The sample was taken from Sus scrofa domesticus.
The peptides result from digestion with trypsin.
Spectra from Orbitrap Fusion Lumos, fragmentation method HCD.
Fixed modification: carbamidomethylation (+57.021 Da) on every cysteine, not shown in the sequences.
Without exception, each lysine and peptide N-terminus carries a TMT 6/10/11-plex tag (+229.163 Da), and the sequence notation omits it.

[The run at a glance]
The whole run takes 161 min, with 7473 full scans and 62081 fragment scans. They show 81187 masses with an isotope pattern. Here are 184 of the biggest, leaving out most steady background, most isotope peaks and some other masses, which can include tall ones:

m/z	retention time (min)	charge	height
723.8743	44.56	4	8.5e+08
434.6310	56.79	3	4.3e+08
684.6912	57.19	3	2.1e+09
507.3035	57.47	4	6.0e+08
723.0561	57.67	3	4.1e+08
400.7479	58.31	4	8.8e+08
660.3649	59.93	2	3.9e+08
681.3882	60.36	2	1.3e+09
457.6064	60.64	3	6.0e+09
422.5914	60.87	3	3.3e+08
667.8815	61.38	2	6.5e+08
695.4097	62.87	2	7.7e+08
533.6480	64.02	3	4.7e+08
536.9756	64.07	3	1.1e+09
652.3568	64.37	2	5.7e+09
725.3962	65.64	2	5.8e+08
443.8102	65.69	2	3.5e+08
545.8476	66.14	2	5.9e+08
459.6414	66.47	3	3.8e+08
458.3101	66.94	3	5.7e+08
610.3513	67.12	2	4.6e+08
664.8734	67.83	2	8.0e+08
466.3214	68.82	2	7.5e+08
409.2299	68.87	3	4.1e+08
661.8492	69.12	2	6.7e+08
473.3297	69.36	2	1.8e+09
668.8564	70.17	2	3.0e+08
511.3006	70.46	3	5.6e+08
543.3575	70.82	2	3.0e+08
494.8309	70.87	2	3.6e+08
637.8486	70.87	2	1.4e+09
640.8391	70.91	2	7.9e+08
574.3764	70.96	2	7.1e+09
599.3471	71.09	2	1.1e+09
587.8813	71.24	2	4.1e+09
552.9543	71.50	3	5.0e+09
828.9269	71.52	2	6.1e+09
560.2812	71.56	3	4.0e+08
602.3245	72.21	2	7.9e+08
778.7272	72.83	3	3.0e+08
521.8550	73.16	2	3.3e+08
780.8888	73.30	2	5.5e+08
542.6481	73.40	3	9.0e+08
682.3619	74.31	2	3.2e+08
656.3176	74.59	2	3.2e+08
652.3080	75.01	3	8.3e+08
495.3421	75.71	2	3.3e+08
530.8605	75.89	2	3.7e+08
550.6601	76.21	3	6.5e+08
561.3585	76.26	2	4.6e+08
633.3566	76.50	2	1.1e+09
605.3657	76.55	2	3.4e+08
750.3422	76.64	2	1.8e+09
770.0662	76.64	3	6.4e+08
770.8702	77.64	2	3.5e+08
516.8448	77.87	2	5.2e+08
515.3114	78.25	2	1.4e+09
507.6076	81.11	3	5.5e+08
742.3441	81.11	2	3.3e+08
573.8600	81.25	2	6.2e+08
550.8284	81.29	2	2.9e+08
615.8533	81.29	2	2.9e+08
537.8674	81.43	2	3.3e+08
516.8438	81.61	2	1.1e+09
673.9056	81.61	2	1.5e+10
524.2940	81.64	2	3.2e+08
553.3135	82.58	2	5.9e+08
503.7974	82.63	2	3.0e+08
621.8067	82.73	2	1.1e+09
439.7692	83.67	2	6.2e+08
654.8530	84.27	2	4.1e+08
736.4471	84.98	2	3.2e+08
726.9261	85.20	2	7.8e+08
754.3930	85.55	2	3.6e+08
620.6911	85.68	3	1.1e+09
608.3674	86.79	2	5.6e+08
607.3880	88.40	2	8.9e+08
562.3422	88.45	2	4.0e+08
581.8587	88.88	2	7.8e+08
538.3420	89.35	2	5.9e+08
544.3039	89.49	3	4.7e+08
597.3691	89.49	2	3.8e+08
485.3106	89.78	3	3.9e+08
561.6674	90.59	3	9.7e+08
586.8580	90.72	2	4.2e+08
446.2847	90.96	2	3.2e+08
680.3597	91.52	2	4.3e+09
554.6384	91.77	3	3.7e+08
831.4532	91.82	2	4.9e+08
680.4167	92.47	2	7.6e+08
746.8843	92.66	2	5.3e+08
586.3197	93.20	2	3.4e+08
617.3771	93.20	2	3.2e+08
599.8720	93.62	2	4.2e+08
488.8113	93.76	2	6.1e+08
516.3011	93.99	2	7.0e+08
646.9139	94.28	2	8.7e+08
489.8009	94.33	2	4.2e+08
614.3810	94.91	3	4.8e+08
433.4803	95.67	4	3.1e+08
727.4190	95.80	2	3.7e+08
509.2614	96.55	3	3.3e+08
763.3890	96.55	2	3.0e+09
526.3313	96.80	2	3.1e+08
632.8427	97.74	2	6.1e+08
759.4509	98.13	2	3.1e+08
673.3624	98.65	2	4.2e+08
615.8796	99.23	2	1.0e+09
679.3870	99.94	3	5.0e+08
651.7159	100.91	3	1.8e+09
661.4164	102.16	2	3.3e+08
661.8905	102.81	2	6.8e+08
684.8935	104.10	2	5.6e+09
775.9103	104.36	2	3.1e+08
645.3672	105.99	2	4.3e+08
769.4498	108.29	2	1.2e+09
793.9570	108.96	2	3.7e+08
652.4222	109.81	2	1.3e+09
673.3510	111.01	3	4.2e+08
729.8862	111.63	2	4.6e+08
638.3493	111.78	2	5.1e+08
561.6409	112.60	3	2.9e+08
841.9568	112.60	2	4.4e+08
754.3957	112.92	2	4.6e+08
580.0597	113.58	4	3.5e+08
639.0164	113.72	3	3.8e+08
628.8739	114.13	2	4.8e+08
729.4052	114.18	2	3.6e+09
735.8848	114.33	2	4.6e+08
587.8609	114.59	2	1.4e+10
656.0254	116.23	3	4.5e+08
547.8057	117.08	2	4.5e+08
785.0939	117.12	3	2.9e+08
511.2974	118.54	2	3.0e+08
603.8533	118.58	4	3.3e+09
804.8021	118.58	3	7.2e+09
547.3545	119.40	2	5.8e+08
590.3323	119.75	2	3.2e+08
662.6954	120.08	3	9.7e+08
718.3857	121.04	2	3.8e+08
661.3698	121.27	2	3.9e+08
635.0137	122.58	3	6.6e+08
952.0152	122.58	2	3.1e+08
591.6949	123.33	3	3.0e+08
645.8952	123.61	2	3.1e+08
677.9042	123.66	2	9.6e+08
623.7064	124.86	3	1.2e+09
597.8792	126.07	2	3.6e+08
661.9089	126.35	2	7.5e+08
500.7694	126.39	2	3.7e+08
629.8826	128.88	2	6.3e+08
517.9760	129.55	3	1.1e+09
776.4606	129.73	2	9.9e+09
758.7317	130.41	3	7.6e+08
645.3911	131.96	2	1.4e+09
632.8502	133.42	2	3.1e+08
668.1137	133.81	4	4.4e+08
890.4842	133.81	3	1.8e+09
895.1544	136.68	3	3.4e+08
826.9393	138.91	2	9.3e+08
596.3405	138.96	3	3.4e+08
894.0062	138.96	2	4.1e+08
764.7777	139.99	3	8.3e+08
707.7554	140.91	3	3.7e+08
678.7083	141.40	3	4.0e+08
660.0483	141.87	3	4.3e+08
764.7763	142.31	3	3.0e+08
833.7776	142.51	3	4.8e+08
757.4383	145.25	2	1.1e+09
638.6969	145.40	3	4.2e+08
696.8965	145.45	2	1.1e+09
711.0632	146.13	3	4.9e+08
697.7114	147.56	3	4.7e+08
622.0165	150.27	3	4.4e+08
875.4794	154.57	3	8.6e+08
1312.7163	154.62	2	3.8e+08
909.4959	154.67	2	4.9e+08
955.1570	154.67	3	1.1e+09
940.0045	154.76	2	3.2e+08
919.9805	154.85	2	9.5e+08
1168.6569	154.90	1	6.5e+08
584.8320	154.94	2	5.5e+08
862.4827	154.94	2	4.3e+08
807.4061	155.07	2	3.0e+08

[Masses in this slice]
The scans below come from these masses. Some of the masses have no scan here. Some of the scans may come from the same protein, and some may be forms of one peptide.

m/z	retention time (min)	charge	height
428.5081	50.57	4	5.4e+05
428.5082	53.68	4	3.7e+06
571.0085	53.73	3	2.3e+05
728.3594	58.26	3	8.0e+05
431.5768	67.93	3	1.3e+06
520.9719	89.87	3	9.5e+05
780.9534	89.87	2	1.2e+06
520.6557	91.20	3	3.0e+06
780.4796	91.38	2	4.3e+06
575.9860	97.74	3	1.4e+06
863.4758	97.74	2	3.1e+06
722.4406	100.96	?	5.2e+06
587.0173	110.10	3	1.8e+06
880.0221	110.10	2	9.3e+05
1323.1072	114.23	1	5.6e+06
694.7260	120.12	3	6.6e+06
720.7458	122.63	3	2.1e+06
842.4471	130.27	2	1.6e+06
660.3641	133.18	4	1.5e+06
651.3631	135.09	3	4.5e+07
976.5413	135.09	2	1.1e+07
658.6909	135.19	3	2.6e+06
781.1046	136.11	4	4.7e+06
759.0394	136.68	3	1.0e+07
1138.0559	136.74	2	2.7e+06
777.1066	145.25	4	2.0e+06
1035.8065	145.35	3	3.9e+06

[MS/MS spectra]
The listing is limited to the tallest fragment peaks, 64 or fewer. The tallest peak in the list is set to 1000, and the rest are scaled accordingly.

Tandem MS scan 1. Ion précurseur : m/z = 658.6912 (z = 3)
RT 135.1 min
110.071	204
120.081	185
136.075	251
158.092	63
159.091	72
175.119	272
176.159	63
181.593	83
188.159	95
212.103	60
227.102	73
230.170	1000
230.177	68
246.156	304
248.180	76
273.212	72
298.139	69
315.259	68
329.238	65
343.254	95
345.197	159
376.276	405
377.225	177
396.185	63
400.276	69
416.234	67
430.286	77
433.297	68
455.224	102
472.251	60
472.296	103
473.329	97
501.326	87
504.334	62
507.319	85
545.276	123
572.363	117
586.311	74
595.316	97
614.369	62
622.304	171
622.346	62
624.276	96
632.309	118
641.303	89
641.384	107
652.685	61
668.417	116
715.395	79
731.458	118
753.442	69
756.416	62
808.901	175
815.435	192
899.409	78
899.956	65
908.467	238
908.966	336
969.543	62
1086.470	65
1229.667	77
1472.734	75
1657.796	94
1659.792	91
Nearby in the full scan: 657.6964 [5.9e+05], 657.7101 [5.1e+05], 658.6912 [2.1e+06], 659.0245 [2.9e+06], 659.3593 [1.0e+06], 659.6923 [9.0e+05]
First choice: DAESITLFDVQQK with a sodium ion in place of a proton (+21.982 Da); the site is not settled - 90%
Assigned peaks:
- imm(F), 120.08
- tag ion, 230.17
- b1, 345.20
- y1, 376.28
- b2, 416.23
- y2, 504.33
- b3, 545.28
- b4, 632.31
- prec-H2O^3+, 652.69
- y10^2+, 715.40
- y4, 731.46
- y12^2+, 815.44
- y8, 1229.67

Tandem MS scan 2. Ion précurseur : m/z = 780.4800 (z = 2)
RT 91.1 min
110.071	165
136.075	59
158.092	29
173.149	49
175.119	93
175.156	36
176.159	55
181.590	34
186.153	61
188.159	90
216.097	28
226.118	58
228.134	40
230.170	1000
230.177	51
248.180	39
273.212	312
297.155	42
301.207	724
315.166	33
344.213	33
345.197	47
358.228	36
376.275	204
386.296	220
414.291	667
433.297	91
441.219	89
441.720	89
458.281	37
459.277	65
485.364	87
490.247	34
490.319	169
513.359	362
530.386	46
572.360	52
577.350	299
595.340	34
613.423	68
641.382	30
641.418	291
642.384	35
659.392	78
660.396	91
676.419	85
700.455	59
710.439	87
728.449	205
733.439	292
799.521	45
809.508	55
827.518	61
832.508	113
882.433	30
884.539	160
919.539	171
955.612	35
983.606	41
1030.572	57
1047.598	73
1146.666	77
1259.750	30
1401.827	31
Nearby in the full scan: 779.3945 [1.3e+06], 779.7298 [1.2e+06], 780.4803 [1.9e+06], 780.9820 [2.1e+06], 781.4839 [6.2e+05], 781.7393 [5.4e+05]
First choice: AIVQSVGVSGGK - 99%
Assigned peaks:
- int(QS), 216.10
- int(VQ), 228.13
- tag ion, 230.17
- a1, 273.21
- int(VQS-H2O), 297.16
- b1, 301.21
- int(VQS), 315.17
- y1, 376.28
- a2, 386.30
- b2, 414.29
- y2, 433.30
- a3, 485.36
- y3, 490.32
- b3, 513.36
- y4, 577.35
- a4, 613.42
- b4, 641.42
- y5-NH3, 659.39
- y5, 676.42
- a5, 700.46
- b5-H2O, 710.44
- b5, 728.45
- y6, 733.44
- a6, 799.52
- b6-H2O, 809.51
- b6, 827.52
- y7, 832.51
- b7, 884.54
- y8, 919.54
- a8, 955.61
- b8, 983.61
- y9-NH3, 1030.57
- y9, 1047.60
- y10, 1146.67
- y11, 1259.75

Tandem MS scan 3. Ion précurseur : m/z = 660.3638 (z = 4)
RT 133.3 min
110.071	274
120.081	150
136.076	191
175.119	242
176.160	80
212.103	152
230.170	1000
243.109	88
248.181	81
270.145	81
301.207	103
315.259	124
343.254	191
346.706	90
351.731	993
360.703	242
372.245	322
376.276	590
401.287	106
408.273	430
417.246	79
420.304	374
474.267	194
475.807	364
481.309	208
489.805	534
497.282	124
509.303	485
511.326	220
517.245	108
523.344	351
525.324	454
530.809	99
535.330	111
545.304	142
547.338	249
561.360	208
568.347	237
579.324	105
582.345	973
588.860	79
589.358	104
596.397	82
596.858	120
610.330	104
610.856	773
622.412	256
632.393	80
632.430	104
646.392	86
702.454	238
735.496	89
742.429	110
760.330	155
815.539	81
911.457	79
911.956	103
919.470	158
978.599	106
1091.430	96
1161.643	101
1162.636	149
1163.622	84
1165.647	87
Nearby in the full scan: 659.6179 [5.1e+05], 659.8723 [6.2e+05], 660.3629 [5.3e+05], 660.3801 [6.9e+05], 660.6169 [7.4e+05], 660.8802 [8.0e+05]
First choice: AAHPNLNLFAAGHDGGMIVFK - 99%
Assigned peaks:
- imm(H), 110.07
- imm(F), 120.08
- tag ion, 230.17
- b1, 301.21
- b5^2+, 360.70
- b2, 372.25
- y1, 376.28
- b6^2+, 417.25
- b7^2+, 474.27
- a3, 481.31
- b3, 509.30
- y2, 523.34
- b8^2+, 530.81
- y3, 622.41
- y4, 735.50

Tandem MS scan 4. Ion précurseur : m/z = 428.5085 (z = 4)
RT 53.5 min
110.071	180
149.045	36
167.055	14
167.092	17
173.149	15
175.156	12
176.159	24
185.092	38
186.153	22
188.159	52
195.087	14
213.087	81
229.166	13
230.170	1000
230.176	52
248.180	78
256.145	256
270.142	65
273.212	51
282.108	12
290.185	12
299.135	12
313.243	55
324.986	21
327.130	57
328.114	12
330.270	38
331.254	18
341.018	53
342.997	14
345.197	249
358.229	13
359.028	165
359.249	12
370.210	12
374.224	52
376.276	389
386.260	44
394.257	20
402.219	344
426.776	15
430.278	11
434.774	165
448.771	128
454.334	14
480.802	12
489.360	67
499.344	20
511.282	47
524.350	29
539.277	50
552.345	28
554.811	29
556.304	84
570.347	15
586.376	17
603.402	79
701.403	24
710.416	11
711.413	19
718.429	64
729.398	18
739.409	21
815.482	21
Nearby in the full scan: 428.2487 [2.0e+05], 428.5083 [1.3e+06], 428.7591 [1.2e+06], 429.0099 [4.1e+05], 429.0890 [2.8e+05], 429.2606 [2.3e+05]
First choice: N(deam)GHKPDNIK - 99%
Assigned peaks:
- imm(H), 110.07
- tag ion, 230.17
- b3^2+, 270.14
- int(PDN), 327.13
- b1, 345.20
- y1-NH3, 359.25
- b6^3+, 370.21
- a2, 374.22
- y1, 376.28
- b2, 402.22
- b4^2+, 448.77
- y2, 489.36
- a3, 511.28
- b3, 539.28
- int(GHK), 552.35
- b6^2+, 554.81
- int(KPD), 570.35
- y3-NH3, 586.38
- y3, 603.40
- y4-NH3, 701.40
- y4, 718.43
- y5, 815.48

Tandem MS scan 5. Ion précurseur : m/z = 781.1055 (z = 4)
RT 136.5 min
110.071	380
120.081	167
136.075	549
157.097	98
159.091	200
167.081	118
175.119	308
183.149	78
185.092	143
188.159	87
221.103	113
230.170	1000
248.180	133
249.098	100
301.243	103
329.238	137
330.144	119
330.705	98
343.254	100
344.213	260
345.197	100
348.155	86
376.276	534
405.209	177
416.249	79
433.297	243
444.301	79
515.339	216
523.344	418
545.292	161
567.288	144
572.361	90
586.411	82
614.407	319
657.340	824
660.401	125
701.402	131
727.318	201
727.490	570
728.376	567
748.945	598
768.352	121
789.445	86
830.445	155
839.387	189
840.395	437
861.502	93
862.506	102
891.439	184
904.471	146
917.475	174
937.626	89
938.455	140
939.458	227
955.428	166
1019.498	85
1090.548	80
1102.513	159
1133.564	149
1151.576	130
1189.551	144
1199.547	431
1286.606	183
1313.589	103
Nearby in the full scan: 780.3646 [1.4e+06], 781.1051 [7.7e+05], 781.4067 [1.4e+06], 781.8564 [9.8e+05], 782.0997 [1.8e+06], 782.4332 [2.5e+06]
First choice: NPTDAYQLNYDM(ox)HNPFDICAASYR - 99%
Assigned peaks:
- imm(H), 110.07
- imm(F), 120.08
- imm(Y), 136.08
- y1, 175.12
- tag ion, 230.17
- b1, 344.21
- y5, 567.29
- b4, 657.34
- y6, 727.32
- b5, 728.38
- y7, 840.40
- b6, 891.44
- y8, 955.43
- b7, 1019.50
- y10, 1199.55
- y11, 1313.59

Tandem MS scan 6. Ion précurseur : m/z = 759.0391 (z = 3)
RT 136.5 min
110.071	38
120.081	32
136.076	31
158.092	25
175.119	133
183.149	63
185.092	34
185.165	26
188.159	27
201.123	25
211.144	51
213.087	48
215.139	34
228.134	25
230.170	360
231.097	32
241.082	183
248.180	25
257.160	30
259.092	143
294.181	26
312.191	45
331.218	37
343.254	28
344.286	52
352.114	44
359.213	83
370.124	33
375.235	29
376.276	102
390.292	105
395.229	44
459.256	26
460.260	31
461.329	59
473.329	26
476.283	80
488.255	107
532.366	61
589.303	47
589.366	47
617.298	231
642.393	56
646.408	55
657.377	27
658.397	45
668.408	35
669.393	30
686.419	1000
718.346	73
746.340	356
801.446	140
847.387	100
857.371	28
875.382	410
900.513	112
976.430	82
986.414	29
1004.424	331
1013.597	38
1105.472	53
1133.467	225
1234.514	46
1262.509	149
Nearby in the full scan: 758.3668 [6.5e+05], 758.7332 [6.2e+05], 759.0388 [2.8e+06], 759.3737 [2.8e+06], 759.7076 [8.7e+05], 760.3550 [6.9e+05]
First choice: EEEEEEEELVDPLTTVR - 99%
Assigned peaks:
- y1-NH3, 158.09
- y1, 175.12
- int(PL-CO), 183.15
- int(DP-CO), 185.09
- int(TV), 201.12
- int(PL), 211.14
- int(DP), 213.09
- int(LT), 215.14
- tag ion, 230.17
- int(EE-CO), 231.10
- int(EE-H2O), 241.08
- y2-NH3, 257.16
- int(EE), 259.09
- int(PLT-H2O), 294.18
- int(PLT), 312.19
- a1, 331.22
- b1, 359.21
- y3, 375.24
- y4-NH3, 459.26
- a2, 460.26
- y4, 476.28
- b2, 488.26
- a3, 589.30
- y5, 589.37
- b3, 617.30
- y6-H2O, 668.41
- y6-NH3, 669.39
- y6, 686.42
- a4, 718.35
- b4, 746.34
- y7, 801.45
- a5, 847.39
- b5-H2O, 857.37
- b5, 875.38
- y8, 900.51
- a6, 976.43
- b6-H2O, 986.41
- b6, 1004.42
- y9, 1013.60
- a7, 1105.47
- b7, 1133.47
- a8, 1234.51
- b8, 1262.51

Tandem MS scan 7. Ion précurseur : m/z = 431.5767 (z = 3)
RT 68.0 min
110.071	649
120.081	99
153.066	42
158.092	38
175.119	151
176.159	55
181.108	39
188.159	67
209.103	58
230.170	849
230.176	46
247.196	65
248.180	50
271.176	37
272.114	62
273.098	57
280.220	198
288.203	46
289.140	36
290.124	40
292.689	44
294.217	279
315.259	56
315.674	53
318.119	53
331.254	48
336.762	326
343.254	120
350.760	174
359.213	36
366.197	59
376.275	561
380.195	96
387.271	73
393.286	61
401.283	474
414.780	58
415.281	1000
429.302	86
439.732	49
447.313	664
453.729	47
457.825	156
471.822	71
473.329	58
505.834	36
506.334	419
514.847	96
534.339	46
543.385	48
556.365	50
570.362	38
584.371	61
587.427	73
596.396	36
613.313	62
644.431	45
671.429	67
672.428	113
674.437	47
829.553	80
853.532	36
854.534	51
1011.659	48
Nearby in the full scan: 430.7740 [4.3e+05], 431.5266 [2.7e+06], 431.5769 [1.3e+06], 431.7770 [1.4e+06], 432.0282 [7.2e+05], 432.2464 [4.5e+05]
First choice: ERDEFVIR - 90%
Assigned peaks:
- imm(F), 120.08
- y1-NH3, 158.09
- y1, 175.12
- tag ion, 230.17
- y2-NH3, 271.18
- y2, 288.20
- b3^2+, 315.67
- b1, 359.21
- b4^2+, 380.20
- y3, 387.27
- b5^2+, 453.73
- y4, 534.34
- b3-NH3, 613.31

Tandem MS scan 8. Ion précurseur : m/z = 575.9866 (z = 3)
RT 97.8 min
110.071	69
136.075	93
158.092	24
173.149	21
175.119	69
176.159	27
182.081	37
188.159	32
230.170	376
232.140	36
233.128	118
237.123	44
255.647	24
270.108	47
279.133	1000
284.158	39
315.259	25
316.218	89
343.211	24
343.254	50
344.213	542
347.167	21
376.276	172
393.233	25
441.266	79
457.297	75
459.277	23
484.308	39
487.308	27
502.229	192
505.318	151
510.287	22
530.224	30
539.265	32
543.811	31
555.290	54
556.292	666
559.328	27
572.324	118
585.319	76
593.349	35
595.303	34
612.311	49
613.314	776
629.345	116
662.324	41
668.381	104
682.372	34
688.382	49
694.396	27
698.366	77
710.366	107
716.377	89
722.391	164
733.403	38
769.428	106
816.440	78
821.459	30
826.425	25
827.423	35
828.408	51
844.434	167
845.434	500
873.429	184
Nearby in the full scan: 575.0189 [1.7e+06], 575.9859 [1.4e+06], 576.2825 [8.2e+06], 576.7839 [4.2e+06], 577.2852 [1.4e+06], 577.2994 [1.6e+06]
First choice: LNDGSQITYEK - 99%
Assigned peaks:
- imm(Y), 136.08
- tag ion, 230.17
- a1, 315.26
- b1, 343.25
- y1, 376.28
- b2, 457.30
- y2-H2O, 487.31
- y2, 505.32
- b3, 572.32
- b4, 629.35
- y3, 668.38
- a5, 688.38
- b5-H2O, 698.37
- b5, 716.38
- y4, 769.43
- a6, 816.44
- b6-H2O, 826.43
- b6, 844.43

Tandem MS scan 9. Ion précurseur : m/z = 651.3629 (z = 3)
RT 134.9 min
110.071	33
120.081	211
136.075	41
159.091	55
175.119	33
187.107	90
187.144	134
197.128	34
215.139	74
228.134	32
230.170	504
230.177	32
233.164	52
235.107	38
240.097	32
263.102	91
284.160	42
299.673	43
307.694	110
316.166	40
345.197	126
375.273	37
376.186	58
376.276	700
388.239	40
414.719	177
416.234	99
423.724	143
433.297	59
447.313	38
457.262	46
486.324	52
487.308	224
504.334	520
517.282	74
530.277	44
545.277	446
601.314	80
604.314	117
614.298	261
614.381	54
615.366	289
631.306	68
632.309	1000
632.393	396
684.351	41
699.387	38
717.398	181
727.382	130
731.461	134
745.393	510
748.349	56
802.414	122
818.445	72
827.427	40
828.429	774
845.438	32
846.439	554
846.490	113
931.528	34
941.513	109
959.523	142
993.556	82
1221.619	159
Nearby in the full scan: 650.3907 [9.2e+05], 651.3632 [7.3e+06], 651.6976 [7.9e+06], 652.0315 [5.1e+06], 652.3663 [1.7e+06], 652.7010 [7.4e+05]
Compared with scan 1, the neutral mass is about 21.98 Da lighter. Recurring here: scan 1's b1, b2, b3, b4, y1, y2 and y4.
First choice: DAESITLFDVQQK - 99%
Assigned peaks:
- imm(F), 120.08
- int(IT-CO), 187.14
- int(IT-H2O), 197.13
- int(IT), 215.14
- int(VQ), 228.13
- tag ion, 230.17
- int(FD-CO), 235.11
- int(FD), 263.10
- b1, 345.20
- int(LFD), 376.19
- y1, 376.28
- a2, 388.24
- b2, 416.23
- y2-H2O, 486.32
- y2-NH3, 487.31
- y2, 504.33
- a3, 517.28
- b3, 545.28
- a4, 604.31
- b4-H2O, 614.30
- y3-H2O, 614.38
- y3-NH3, 615.37
- b4, 632.31
- y3, 632.39
- a5, 717.40
- b5-H2O, 727.38
- y4, 731.46
- b5, 745.39
- a6, 818.45
- b6-H2O, 828.43
- b6, 846.44
- y5, 846.49
- a7, 931.53
- b7-H2O, 941.51
- b7, 959.52
- y6, 993.56
- b9, 1221.62

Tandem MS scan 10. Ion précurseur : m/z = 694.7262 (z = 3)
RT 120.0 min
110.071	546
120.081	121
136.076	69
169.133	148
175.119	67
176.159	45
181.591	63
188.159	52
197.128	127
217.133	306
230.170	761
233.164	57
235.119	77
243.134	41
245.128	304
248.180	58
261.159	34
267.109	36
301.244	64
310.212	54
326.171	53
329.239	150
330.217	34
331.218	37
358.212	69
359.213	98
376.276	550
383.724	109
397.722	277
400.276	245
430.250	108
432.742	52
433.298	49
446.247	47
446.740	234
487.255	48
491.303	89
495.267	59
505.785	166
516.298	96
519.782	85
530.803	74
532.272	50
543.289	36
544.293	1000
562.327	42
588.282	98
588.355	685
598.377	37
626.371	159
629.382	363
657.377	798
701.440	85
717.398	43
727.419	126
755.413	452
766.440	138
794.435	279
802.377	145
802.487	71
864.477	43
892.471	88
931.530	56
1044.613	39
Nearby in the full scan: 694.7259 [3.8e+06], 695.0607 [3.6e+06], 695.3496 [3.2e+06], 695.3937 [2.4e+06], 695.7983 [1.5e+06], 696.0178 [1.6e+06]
First choice: EANIHPFIETLPDK - 99%
Assigned peaks:
- imm(H), 110.07
- imm(F), 120.08
- int(PF-CO), 217.13
- tag ion, 230.17
- int(FI-CO), 233.16
- int(HP), 235.12
- int(IE), 243.13
- int(PF), 245.13
- int(FI), 261.16
- int(LPD), 326.17
- a1, 331.22
- int(PFI), 358.21
- b1, 359.21
- y1, 376.28
- b5^2+, 397.72
- b2, 430.25
- b6^2+, 446.25
- int(PFIE), 487.26
- y2, 491.30
- a3, 516.30
- b7^2+, 519.78
- b3, 544.29
- y3, 588.36
- a4, 629.38
- b4, 657.38
- y4, 701.44
- a5, 766.44
- b5, 794.44
- y5, 802.49
- y6, 931.53
- y7, 1044.61

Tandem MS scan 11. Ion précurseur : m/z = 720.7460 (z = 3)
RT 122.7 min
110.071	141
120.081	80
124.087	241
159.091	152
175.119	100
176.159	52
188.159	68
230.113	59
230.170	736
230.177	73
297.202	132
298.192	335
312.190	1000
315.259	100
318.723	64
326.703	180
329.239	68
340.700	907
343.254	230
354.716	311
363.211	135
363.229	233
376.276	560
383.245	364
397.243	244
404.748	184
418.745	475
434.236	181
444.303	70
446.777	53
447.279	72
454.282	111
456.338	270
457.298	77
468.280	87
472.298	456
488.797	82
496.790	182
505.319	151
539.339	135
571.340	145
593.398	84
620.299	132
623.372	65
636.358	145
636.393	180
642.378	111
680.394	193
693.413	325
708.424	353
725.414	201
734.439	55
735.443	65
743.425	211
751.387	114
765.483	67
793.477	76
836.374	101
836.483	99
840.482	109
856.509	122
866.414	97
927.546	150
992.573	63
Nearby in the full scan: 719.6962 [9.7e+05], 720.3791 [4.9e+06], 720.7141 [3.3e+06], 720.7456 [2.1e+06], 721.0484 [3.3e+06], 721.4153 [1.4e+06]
First choice: LLHDQVGVTQFGPYK - 99%
Assigned peaks:
- imm(H), 110.07
- imm(F), 120.08
- tag ion, 230.17
- b3^2+, 297.20
- a1, 315.26
- b1, 343.25
- b4^2+, 354.72
- y1, 376.28
- b5^2+, 418.75
- b2, 456.34
- b6^2+, 468.28
- b7^2+, 496.79
- y2, 539.34
- b3, 593.40
- y3, 636.39
- y4, 693.41
- b4, 708.42
- b5, 836.48
- y5, 840.48
- b7, 992.57

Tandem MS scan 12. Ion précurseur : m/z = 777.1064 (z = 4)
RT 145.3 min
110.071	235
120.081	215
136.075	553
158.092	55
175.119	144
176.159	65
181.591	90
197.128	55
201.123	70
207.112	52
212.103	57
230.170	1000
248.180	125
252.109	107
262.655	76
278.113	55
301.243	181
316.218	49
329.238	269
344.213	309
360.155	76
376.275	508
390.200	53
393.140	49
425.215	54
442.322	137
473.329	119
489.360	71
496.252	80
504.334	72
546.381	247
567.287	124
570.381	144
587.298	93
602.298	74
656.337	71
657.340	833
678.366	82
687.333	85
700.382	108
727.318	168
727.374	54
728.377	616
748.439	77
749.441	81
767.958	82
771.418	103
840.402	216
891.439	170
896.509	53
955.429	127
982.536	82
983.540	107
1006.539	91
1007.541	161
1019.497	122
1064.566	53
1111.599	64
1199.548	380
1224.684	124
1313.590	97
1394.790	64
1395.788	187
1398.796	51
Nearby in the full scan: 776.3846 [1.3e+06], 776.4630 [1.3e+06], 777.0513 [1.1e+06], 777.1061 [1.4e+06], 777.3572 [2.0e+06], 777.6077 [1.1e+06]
Against scan 5, this peptide measures about 16.00 Da lighter. The peaks in common include scan 5's b7, y1, y5, y6, y7, y8, y10 and y11.
First choice: NPTDAYQLNYDMHNPFDICAASYR - 99%
Assigned peaks:
- imm(H), 110.07
- imm(F), 120.08
- imm(Y), 136.08
- y1-NH3, 158.09
- y1, 175.12
- int(NP), 212.10
- tag ion, 230.17
- int(HN), 252.11
- int(NY), 278.11
- a1, 316.22
- b1, 344.21
- int(PFD), 360.16
- int(NYD), 393.14
- y3, 425.22
- y4, 496.25
- y5, 567.29
- b4, 657.34
- a5, 700.38
- y6, 727.32
- b5, 728.38
- y7, 840.40
- b6, 891.44
- y8, 955.43
- b7, 1019.50
- y10, 1199.55
- y11, 1313.59

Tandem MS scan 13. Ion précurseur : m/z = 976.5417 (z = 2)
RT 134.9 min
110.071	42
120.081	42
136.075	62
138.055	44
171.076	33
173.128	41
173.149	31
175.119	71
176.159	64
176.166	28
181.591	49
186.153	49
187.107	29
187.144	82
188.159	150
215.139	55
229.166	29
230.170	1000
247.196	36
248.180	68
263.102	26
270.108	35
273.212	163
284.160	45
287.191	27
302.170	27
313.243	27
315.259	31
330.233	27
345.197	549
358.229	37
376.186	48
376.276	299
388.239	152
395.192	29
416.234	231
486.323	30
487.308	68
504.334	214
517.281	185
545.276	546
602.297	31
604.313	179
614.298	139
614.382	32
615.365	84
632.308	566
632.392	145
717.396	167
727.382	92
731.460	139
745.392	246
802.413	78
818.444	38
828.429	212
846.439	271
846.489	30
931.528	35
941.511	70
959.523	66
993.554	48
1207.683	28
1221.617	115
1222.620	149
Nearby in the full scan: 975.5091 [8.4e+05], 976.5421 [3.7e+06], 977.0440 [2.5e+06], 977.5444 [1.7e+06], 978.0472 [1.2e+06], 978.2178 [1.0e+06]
The same neutral mass as scan 9, in a different charge state and at about the same time. The peaks in common include that scan's b7, b9, y1, y2, y3, y4, y5 and y6.
First choice: DAESITLFDVQQK - 99%
Assigned peaks:
- imm(F), 120.08
- int(IT-CO), 187.14
- int(IT), 215.14
- tag ion, 230.17
- int(FD), 263.10
- int(SIT-H2O), 284.16
- int(SIT), 302.17
- b1, 345.20
- int(LFD), 376.19
- y1, 376.28
- a2, 388.24
- b2, 416.23
- y2-H2O, 486.32
- y2-NH3, 487.31
- y2, 504.33
- a3, 517.28
- b3, 545.28
- a4, 604.31
- b4-H2O, 614.30
- y3-H2O, 614.38
- y3-NH3, 615.37
- b4, 632.31
- y3, 632.39
- a5, 717.40
- b5-H2O, 727.38
- y4, 731.46
- b5, 745.39
- a6, 818.44
- b6-H2O, 828.43
- b6, 846.44
- y5, 846.49
- a7, 931.53
- b7-H2O, 941.51
- b7, 959.52
- y6, 993.55
- y8, 1207.68
- b9, 1221.62
- b9 iso1, 1222.62

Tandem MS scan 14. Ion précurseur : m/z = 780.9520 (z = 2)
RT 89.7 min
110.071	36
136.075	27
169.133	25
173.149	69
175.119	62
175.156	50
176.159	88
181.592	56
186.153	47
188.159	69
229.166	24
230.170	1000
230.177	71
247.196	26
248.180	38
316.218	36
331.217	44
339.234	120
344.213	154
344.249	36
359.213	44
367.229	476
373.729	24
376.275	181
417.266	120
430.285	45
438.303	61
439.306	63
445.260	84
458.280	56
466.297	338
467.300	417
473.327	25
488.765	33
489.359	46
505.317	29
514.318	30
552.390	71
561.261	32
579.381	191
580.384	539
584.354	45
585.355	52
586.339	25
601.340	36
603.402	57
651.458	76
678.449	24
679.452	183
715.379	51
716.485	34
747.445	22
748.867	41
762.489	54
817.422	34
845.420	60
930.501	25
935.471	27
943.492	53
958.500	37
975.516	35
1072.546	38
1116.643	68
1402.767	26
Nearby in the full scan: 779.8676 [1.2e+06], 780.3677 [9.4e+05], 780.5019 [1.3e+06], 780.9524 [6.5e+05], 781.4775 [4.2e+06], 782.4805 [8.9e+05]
First choice: NTPSSELNLK - 99%
Assigned peaks:
- tag ion, 230.17
- a1, 316.22
- b1, 344.21
- y1, 376.28
- a2, 417.27
- b2, 445.26
- y2, 489.36
- a3, 514.32
- y3, 603.40
- y4, 716.49
- a6, 817.42
- b6, 845.42
- b7, 958.50
- b8, 1072.55
- y8, 1116.64

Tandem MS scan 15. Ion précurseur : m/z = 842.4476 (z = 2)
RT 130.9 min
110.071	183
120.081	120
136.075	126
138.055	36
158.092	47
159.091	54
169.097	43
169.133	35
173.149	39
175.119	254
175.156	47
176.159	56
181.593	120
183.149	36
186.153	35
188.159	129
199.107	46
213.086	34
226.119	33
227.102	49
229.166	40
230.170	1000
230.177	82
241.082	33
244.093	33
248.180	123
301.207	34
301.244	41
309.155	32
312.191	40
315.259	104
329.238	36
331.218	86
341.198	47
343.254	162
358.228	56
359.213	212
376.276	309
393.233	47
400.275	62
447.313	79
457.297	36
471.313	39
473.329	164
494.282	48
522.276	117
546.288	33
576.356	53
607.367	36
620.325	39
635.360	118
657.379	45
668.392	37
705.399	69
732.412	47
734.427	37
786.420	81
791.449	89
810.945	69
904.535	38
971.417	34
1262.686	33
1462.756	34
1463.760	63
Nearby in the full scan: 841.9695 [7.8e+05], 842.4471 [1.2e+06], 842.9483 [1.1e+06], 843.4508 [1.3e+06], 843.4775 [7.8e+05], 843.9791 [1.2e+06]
First choice: EYIVGLSM(ox)EIER - 99%
Assigned peaks:
- imm(Y), 136.08
- y1-NH3, 158.09
- y1, 175.12
- tag ion, 230.17
- a1, 331.22
- b1, 359.21
- a2, 494.28
- b2, 522.28
- y4, 546.29
- a3, 607.37
- b3, 635.36
- b4, 734.43
- b5, 791.45
- b6, 904.54

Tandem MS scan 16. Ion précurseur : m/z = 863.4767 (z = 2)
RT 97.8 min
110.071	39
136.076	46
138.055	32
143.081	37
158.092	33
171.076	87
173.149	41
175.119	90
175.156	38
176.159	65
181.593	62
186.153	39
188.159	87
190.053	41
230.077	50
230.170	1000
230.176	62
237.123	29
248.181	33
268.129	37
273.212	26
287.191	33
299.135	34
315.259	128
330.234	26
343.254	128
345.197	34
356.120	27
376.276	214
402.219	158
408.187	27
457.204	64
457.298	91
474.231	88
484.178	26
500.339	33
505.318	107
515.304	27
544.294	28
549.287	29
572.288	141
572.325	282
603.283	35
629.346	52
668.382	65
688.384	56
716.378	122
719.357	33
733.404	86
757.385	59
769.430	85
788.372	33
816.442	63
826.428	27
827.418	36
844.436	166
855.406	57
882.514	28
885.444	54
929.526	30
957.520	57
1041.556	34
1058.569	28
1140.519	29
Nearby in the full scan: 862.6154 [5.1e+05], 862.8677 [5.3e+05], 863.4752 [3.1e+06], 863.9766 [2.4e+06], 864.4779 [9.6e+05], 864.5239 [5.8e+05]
Same neutral mass as scan 8, in a different charge state and at about the same time. The peaks in common include that scan's b3, b4, b5, b6, y1, y2, y3 and y4.
First choice: LNDGSQITYEK - 99%
Assigned peaks:
- imm(Y), 136.08
- tag ion, 230.17
- a1, 315.26
- b1, 343.25
- y1, 376.28
- b2, 457.30
- y2, 505.32
- b3, 572.33
- b4, 629.35
- y3, 668.38
- a5, 688.38
- b5, 716.38
- y4, 769.43
- a6, 816.44
- b6-H2O, 826.43
- b6, 844.44
- y5, 882.51
- a7, 929.53
- b7, 957.52
- b8, 1058.57

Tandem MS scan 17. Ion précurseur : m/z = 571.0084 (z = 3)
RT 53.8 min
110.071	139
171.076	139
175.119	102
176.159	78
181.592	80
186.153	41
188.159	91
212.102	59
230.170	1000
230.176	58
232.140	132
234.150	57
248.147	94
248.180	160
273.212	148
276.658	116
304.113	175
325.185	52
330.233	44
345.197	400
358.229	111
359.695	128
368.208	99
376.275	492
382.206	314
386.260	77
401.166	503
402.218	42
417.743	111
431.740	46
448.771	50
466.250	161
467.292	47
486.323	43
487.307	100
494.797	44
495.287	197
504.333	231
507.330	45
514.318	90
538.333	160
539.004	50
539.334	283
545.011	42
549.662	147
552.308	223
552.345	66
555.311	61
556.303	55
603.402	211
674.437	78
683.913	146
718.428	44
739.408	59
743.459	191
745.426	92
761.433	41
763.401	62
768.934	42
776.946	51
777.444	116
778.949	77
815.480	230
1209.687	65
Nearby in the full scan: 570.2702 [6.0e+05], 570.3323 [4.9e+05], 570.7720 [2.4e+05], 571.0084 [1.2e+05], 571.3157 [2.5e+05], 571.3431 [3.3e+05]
The same neutral mass as scan 4, in a different charge state and at about the same time. Recurring here: that scan's b1, b2, b4^2+, y1, y3, y4 and y5.
First choice: N(deam)GHKPDNIK - 99%
Assigned peaks:
- imm(H), 110.07
- tag ion, 230.17
- b1, 345.20
- y1, 376.28
- b2, 402.22
- b4^2+, 448.77
- int(GHK), 552.35
- y3, 603.40
- y8^2+, 683.91
- y4, 718.43
- y5, 815.48

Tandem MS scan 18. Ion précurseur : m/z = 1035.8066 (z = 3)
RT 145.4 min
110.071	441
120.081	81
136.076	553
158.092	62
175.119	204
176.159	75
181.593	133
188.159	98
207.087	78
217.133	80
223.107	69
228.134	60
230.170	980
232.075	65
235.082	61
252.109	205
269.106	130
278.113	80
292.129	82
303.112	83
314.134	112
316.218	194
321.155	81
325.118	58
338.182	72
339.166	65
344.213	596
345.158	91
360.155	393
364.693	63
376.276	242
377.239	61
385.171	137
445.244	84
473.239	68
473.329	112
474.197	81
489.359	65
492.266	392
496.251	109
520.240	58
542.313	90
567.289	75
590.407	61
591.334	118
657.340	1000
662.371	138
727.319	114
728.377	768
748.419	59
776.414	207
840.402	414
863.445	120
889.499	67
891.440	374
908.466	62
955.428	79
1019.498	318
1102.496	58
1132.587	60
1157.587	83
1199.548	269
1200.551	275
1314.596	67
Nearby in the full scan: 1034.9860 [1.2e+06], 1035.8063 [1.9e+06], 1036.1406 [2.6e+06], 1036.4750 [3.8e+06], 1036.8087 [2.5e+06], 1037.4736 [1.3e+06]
Same neutral mass as scan 12, at another charge and at about the same time. Shared peaks include scan 12's b7, y1, y4, y5, y6, y7, y8 and y10.
First choice: NPTDAYQLNYDMHNPFDICAASYR - 99%
Assigned peaks:
- imm(H), 110.07
- imm(F), 120.08
- imm(Y), 136.08
- y1-NH3, 158.09
- y1, 175.12
- int(LN), 228.13
- tag ion, 230.17
- int(CA), 232.08
- int(HN), 252.11
- int(MH), 269.11
- int(NY), 278.11
- int(YQ), 292.13
- int(CAA), 303.11
- int(PTD), 314.13
- a1, 316.22
- y2-NH3, 321.16
- y2, 338.18
- b1, 344.21
- int(ICA), 345.16
- int(PFD), 360.16
- int(PTDA), 385.17
- int(PFDI), 473.24
- int(NPFD), 474.20
- y4, 496.25
- b3, 542.31
- y5, 567.29
- b4, 657.34
- y6, 727.32
- b5, 728.38
- y7, 840.40
- a6, 863.45
- b6, 891.44
- y8, 955.43
- b7, 1019.50
- y9, 1102.50
- b8, 1132.59
- y10, 1199.55
- y10 iso1, 1200.55

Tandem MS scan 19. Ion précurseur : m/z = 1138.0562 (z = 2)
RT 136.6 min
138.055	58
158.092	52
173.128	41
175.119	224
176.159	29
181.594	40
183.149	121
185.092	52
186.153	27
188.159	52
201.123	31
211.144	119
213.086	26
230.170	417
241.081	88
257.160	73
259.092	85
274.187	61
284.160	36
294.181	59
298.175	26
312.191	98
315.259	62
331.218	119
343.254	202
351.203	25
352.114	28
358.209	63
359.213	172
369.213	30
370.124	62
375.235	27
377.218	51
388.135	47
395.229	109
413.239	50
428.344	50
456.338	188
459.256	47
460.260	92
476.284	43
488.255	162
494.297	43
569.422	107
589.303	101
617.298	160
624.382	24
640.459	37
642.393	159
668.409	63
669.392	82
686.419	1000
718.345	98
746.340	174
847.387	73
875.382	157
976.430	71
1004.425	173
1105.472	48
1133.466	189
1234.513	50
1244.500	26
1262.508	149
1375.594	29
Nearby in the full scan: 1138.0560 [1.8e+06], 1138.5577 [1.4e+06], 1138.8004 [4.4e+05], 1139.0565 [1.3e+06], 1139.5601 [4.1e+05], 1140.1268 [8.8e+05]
Same neutral mass as scan 6, in a different charge state and at about the same time. The peaks in common include scan 6's b5, b6, b7, b8, y1, y3, y4 and y6.
First choice: EEEEEEEELVDPLTTVR - 99%
Assigned peaks:
- y1-NH3, 158.09
- int(TV-CO), 173.13
- y1, 175.12
- int(PL-CO), 183.15
- int(DP-CO), 185.09
- int(TV), 201.12
- int(PL), 211.14
- int(DP), 213.09
- tag ion, 230.17
- int(EE-H2O), 241.08
- y2-NH3, 257.16
- int(EE), 259.09
- y2, 274.19
- int(PLT-H2O), 294.18
- int(PLT), 312.19
- a1, 331.22
- y3-NH3, 358.21
- b1, 359.21
- int(EEE-H2O), 370.12
- y3, 375.24
- int(EEE), 388.14
- int(PLTT), 413.24
- y4-NH3, 459.26
- a2, 460.26
- y4, 476.28
- b2, 488.26
- a3, 589.30
- b3, 617.30
- y6-H2O, 668.41
- y6-NH3, 669.39
- y6, 686.42
- a4, 718.35
- b4, 746.34
- a5, 847.39
- b5, 875.38
- a6, 976.43
- b6, 1004.43
- a7, 1105.47
- b7, 1133.47
- a8, 1234.51
- b8-H2O, 1244.50
- b8, 1262.51
- b9, 1375.59

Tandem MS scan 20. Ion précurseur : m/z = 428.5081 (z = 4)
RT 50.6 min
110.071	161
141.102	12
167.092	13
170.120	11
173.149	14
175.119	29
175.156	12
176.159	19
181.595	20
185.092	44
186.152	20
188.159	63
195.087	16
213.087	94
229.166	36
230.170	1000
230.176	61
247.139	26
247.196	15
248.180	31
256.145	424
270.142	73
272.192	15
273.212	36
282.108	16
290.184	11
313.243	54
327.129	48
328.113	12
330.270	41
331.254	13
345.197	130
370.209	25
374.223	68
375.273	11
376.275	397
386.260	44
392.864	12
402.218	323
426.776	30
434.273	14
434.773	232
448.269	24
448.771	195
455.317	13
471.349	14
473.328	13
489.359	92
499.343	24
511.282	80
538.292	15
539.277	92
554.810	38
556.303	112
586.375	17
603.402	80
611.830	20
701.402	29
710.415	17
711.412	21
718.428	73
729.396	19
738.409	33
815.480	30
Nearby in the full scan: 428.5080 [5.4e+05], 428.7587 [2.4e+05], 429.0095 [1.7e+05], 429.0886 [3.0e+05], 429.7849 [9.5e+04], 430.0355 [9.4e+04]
Same neutral mass as scan 17, at another charge, but 3 min earlier. The peaks in common include that scan's b1, b2, b4^2+, y1, y3, y4 and y5.
First choice: N(deam)GHKPDNIK - 99%
Assigned peaks:
- imm(H), 110.07
- int(GH-CO), 167.09
- int(PD-CO), 185.09
- int(GH), 195.09
- int(PD), 213.09
- tag ion, 230.17
- b3^2+, 270.14
- int(PDN), 327.13
- b1, 345.20
- b6^3+, 370.21
- a2, 374.22
- y1, 376.28
- b2, 402.22
- b4^2+, 448.77
- int(KP), 455.32
- y2-H2O, 471.35
- y2, 489.36
- a3, 511.28
- b3, 539.28
- b6^2+, 554.81
- y3-NH3, 586.38
- y3, 603.40
- b7^2+, 611.83
- y4-NH3, 701.40
- y4, 718.43
- y5, 815.48

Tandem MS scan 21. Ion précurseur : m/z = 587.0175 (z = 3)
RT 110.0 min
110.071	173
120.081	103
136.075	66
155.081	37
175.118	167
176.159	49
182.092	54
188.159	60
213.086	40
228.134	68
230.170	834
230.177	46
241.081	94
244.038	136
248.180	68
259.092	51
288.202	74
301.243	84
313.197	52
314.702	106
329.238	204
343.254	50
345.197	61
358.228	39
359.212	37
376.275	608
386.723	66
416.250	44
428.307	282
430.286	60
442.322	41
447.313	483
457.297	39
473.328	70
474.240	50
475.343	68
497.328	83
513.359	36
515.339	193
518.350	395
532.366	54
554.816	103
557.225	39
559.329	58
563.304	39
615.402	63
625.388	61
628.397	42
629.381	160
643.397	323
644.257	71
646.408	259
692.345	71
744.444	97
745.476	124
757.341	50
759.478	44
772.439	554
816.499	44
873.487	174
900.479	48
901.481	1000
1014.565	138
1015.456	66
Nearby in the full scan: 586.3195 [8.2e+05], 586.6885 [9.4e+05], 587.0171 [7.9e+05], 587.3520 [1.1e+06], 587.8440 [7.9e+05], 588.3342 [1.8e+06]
First choice: VVSQEEIVQAAK - 99%
Assigned peaks:
- int(VQ), 228.13
- tag ion, 230.17
- int(EE-H2O), 241.08
- int(EE), 259.09
- a1, 301.24
- b1, 329.24
- y1, 376.28
- b2, 428.31
- y2-NH3, 430.29
- y2, 447.31
- b3-H2O, 497.33
- b3, 515.34
- y3, 518.35
- a4, 615.40
- b4-H2O, 625.39
- y4-H2O, 628.40
- y4-NH3, 629.38
- b4, 643.40
- y4, 646.41
- a5, 744.44
- y5, 745.48
- b5, 772.44
- a6, 873.49
- b6, 901.48
- b7, 1014.57

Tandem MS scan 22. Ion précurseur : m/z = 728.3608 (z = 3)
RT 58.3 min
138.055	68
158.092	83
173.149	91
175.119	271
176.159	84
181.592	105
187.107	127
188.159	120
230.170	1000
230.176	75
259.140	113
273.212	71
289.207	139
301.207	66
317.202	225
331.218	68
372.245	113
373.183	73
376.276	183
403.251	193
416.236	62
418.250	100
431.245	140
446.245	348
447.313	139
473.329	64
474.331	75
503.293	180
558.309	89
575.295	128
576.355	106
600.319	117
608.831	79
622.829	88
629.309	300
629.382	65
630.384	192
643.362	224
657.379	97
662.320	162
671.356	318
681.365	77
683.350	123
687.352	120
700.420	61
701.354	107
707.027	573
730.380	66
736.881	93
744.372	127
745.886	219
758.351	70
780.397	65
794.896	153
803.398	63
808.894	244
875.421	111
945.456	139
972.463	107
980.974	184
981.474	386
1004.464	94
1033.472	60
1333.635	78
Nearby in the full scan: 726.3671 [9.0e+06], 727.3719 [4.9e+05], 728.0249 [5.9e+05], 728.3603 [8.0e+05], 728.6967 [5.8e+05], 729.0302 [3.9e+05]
First choice: SNM(ox)DEKEENELNTR - 99%
Assigned peaks:
- y1-NH3, 158.09
- y1, 175.12
- tag ion, 230.17
- y2-NH3, 259.14
- a1, 289.21
- b1, 317.20
- y3-NH3, 373.18
- a2, 403.25
- b2, 431.25
- y4, 503.29
- b4-CH4SO, 629.31
- y9^2+, 681.37
- prec-CH4SO^3+, 707.03
- y10-H2O^2+, 736.88
- y10^2+, 745.89
- b5-CH4SO, 758.35
- y11^2+, 803.40
- y7, 875.42
- b12-H2O^2+, 945.46
- y8, 1004.46

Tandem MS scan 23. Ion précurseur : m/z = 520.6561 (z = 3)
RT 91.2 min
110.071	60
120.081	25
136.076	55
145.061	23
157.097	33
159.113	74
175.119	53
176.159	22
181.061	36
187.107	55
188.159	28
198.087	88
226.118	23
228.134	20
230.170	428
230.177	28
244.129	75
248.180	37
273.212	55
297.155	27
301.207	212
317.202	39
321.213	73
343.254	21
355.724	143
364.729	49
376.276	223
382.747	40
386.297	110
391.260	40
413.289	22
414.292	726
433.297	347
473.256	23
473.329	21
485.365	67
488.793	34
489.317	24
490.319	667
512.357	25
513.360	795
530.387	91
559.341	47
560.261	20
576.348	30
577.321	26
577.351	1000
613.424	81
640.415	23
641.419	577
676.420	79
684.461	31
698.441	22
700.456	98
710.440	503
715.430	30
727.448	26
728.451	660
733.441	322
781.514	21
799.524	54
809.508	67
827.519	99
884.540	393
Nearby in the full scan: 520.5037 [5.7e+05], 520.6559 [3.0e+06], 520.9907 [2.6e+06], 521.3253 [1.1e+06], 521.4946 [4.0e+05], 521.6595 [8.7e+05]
The same neutral mass as scan 2, in a different charge state and at about the same time. Recurring here: scan 2's b6, b7, y1, y2, y3, y4, y5 and y6.
First choice: AIVQSVGVSGGK - 99%
Assigned peaks:
- int(SG), 145.06
- int(VG), 157.10
- int(SV-CO), 159.11
- int(SV), 187.11
- int(SVG-H2O), 226.12
- int(VQ), 228.13
- tag ion, 230.17
- int(SVG), 244.13
- a1, 273.21
- b1, 301.21
- y1, 376.28
- a2, 386.30
- b2, 414.29
- y2, 433.30
- a3, 485.37
- y3, 490.32
- b3, 513.36
- y4-H2O, 559.34
- y4, 577.35
- a4, 613.42
- b4, 641.42
- y5, 676.42
- a5, 700.46
- b5-H2O, 710.44
- y6-H2O, 715.43
- b5, 728.45
- y6, 733.44
- a6, 799.52
- b6-H2O, 809.51
- b6, 827.52
- b7, 884.54

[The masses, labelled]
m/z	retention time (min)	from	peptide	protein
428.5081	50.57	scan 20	N(deam)GHKPDNIK	Multidrug resistance protein 1 isoform 1 (A0A480SGI9)
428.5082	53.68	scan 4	N(deam)GHKPDNIK	Multidrug resistance protein 1 isoform 1 (A0A480SGI9)
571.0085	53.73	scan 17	N(deam)GHKPDNIK	Multidrug resistance protein 1 isoform 1 (A0A480SGI9)
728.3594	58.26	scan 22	SNM(ox)DEKEENELNTR	ZNF638
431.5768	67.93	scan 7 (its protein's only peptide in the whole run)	ERDEFVIR	Proline-rich protein 12 (A0A480EXP2) (rests on one peptide)
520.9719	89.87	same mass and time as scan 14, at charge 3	NTPSSELNLK	ZNF638
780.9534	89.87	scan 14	NTPSSELNLK	ZNF638
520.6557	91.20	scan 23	AIVQSVGVSGGK	AIFM1
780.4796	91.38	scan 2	AIVQSVGVSGGK	AIFM1
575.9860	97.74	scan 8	LNDGSQITYEK	AIFM1
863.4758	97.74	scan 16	LNDGSQITYEK	AIFM1
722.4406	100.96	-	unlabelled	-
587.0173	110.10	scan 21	VVSQEEIVQAAK	Multidrug resistance protein 1 isoform 1 (A0A480SGI9)
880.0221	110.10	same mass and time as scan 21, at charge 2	VVSQEEIVQAAK	Multidrug resistance protein 1 isoform 1 (A0A480SGI9)
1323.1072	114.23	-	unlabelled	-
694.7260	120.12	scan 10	EANIHPFIETLPDK	Multidrug resistance protein 1 isoform 1 (A0A480SGI9)
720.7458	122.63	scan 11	LLHDQVGVTQFGPYK	COPA
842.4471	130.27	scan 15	EYIVGLSM(ox)EIER	COPA
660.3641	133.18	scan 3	AAHPNLNLFAAGHDGGMIVFK	COPA
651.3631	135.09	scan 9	DAESITLFDVQQK	COPA
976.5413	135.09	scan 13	DAESITLFDVQQK	COPA
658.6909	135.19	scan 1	DAESITLFDVQQK plus a sodium ion in place of a proton (+21.982 Da), site not determined	COPA
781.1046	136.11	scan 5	NPTDAYQLNYDM(ox)HNPFDICAASYR	COPA
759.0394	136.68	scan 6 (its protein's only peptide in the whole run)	EEEEEEEELVDPLTTVR	UQCRH (rests on one peptide)
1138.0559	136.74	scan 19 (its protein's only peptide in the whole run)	EEEEEEEELVDPLTTVR	UQCRH (rests on one peptide)
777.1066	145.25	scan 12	NPTDAYQLNYDMHNPFDICAASYR	COPA
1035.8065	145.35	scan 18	NPTDAYQLNYDMHNPFDICAASYR	COPA

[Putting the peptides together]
- Scans 1, 3, 5, 9, 11, 12, 13, 15 and 18: 5 peptides of Coatomer subunit alpha (COPA, A0A5G2QHU0). These scans cover residues 315-335, 485-497, 959-973, 1076-1087 and 1168-1191 of its 1241 residues.
- Scans 2, 8, 16 and 23: 2 peptides of Apoptosis-inducing factor 1, mitochondrial (AIFM1, A0A0B8RTX7). These scans cover residues 245-255 and 367-378 of its 613 residues.
- Scans 4, 10, 17, 20 and 21: 3 peptides of Multidrug resistance protein 1 isoform 1 (A0A480SGI9). These scans cover residues 382-390 and 1140-1165 of its 1286 residues.
- Scans 14 and 22: 2 peptides of Zinc finger protein 638 (ZNF638, A0A8D0ZDJ2). These scans cover residues 1414-1427 and 1681-1690 of its 2088 residues.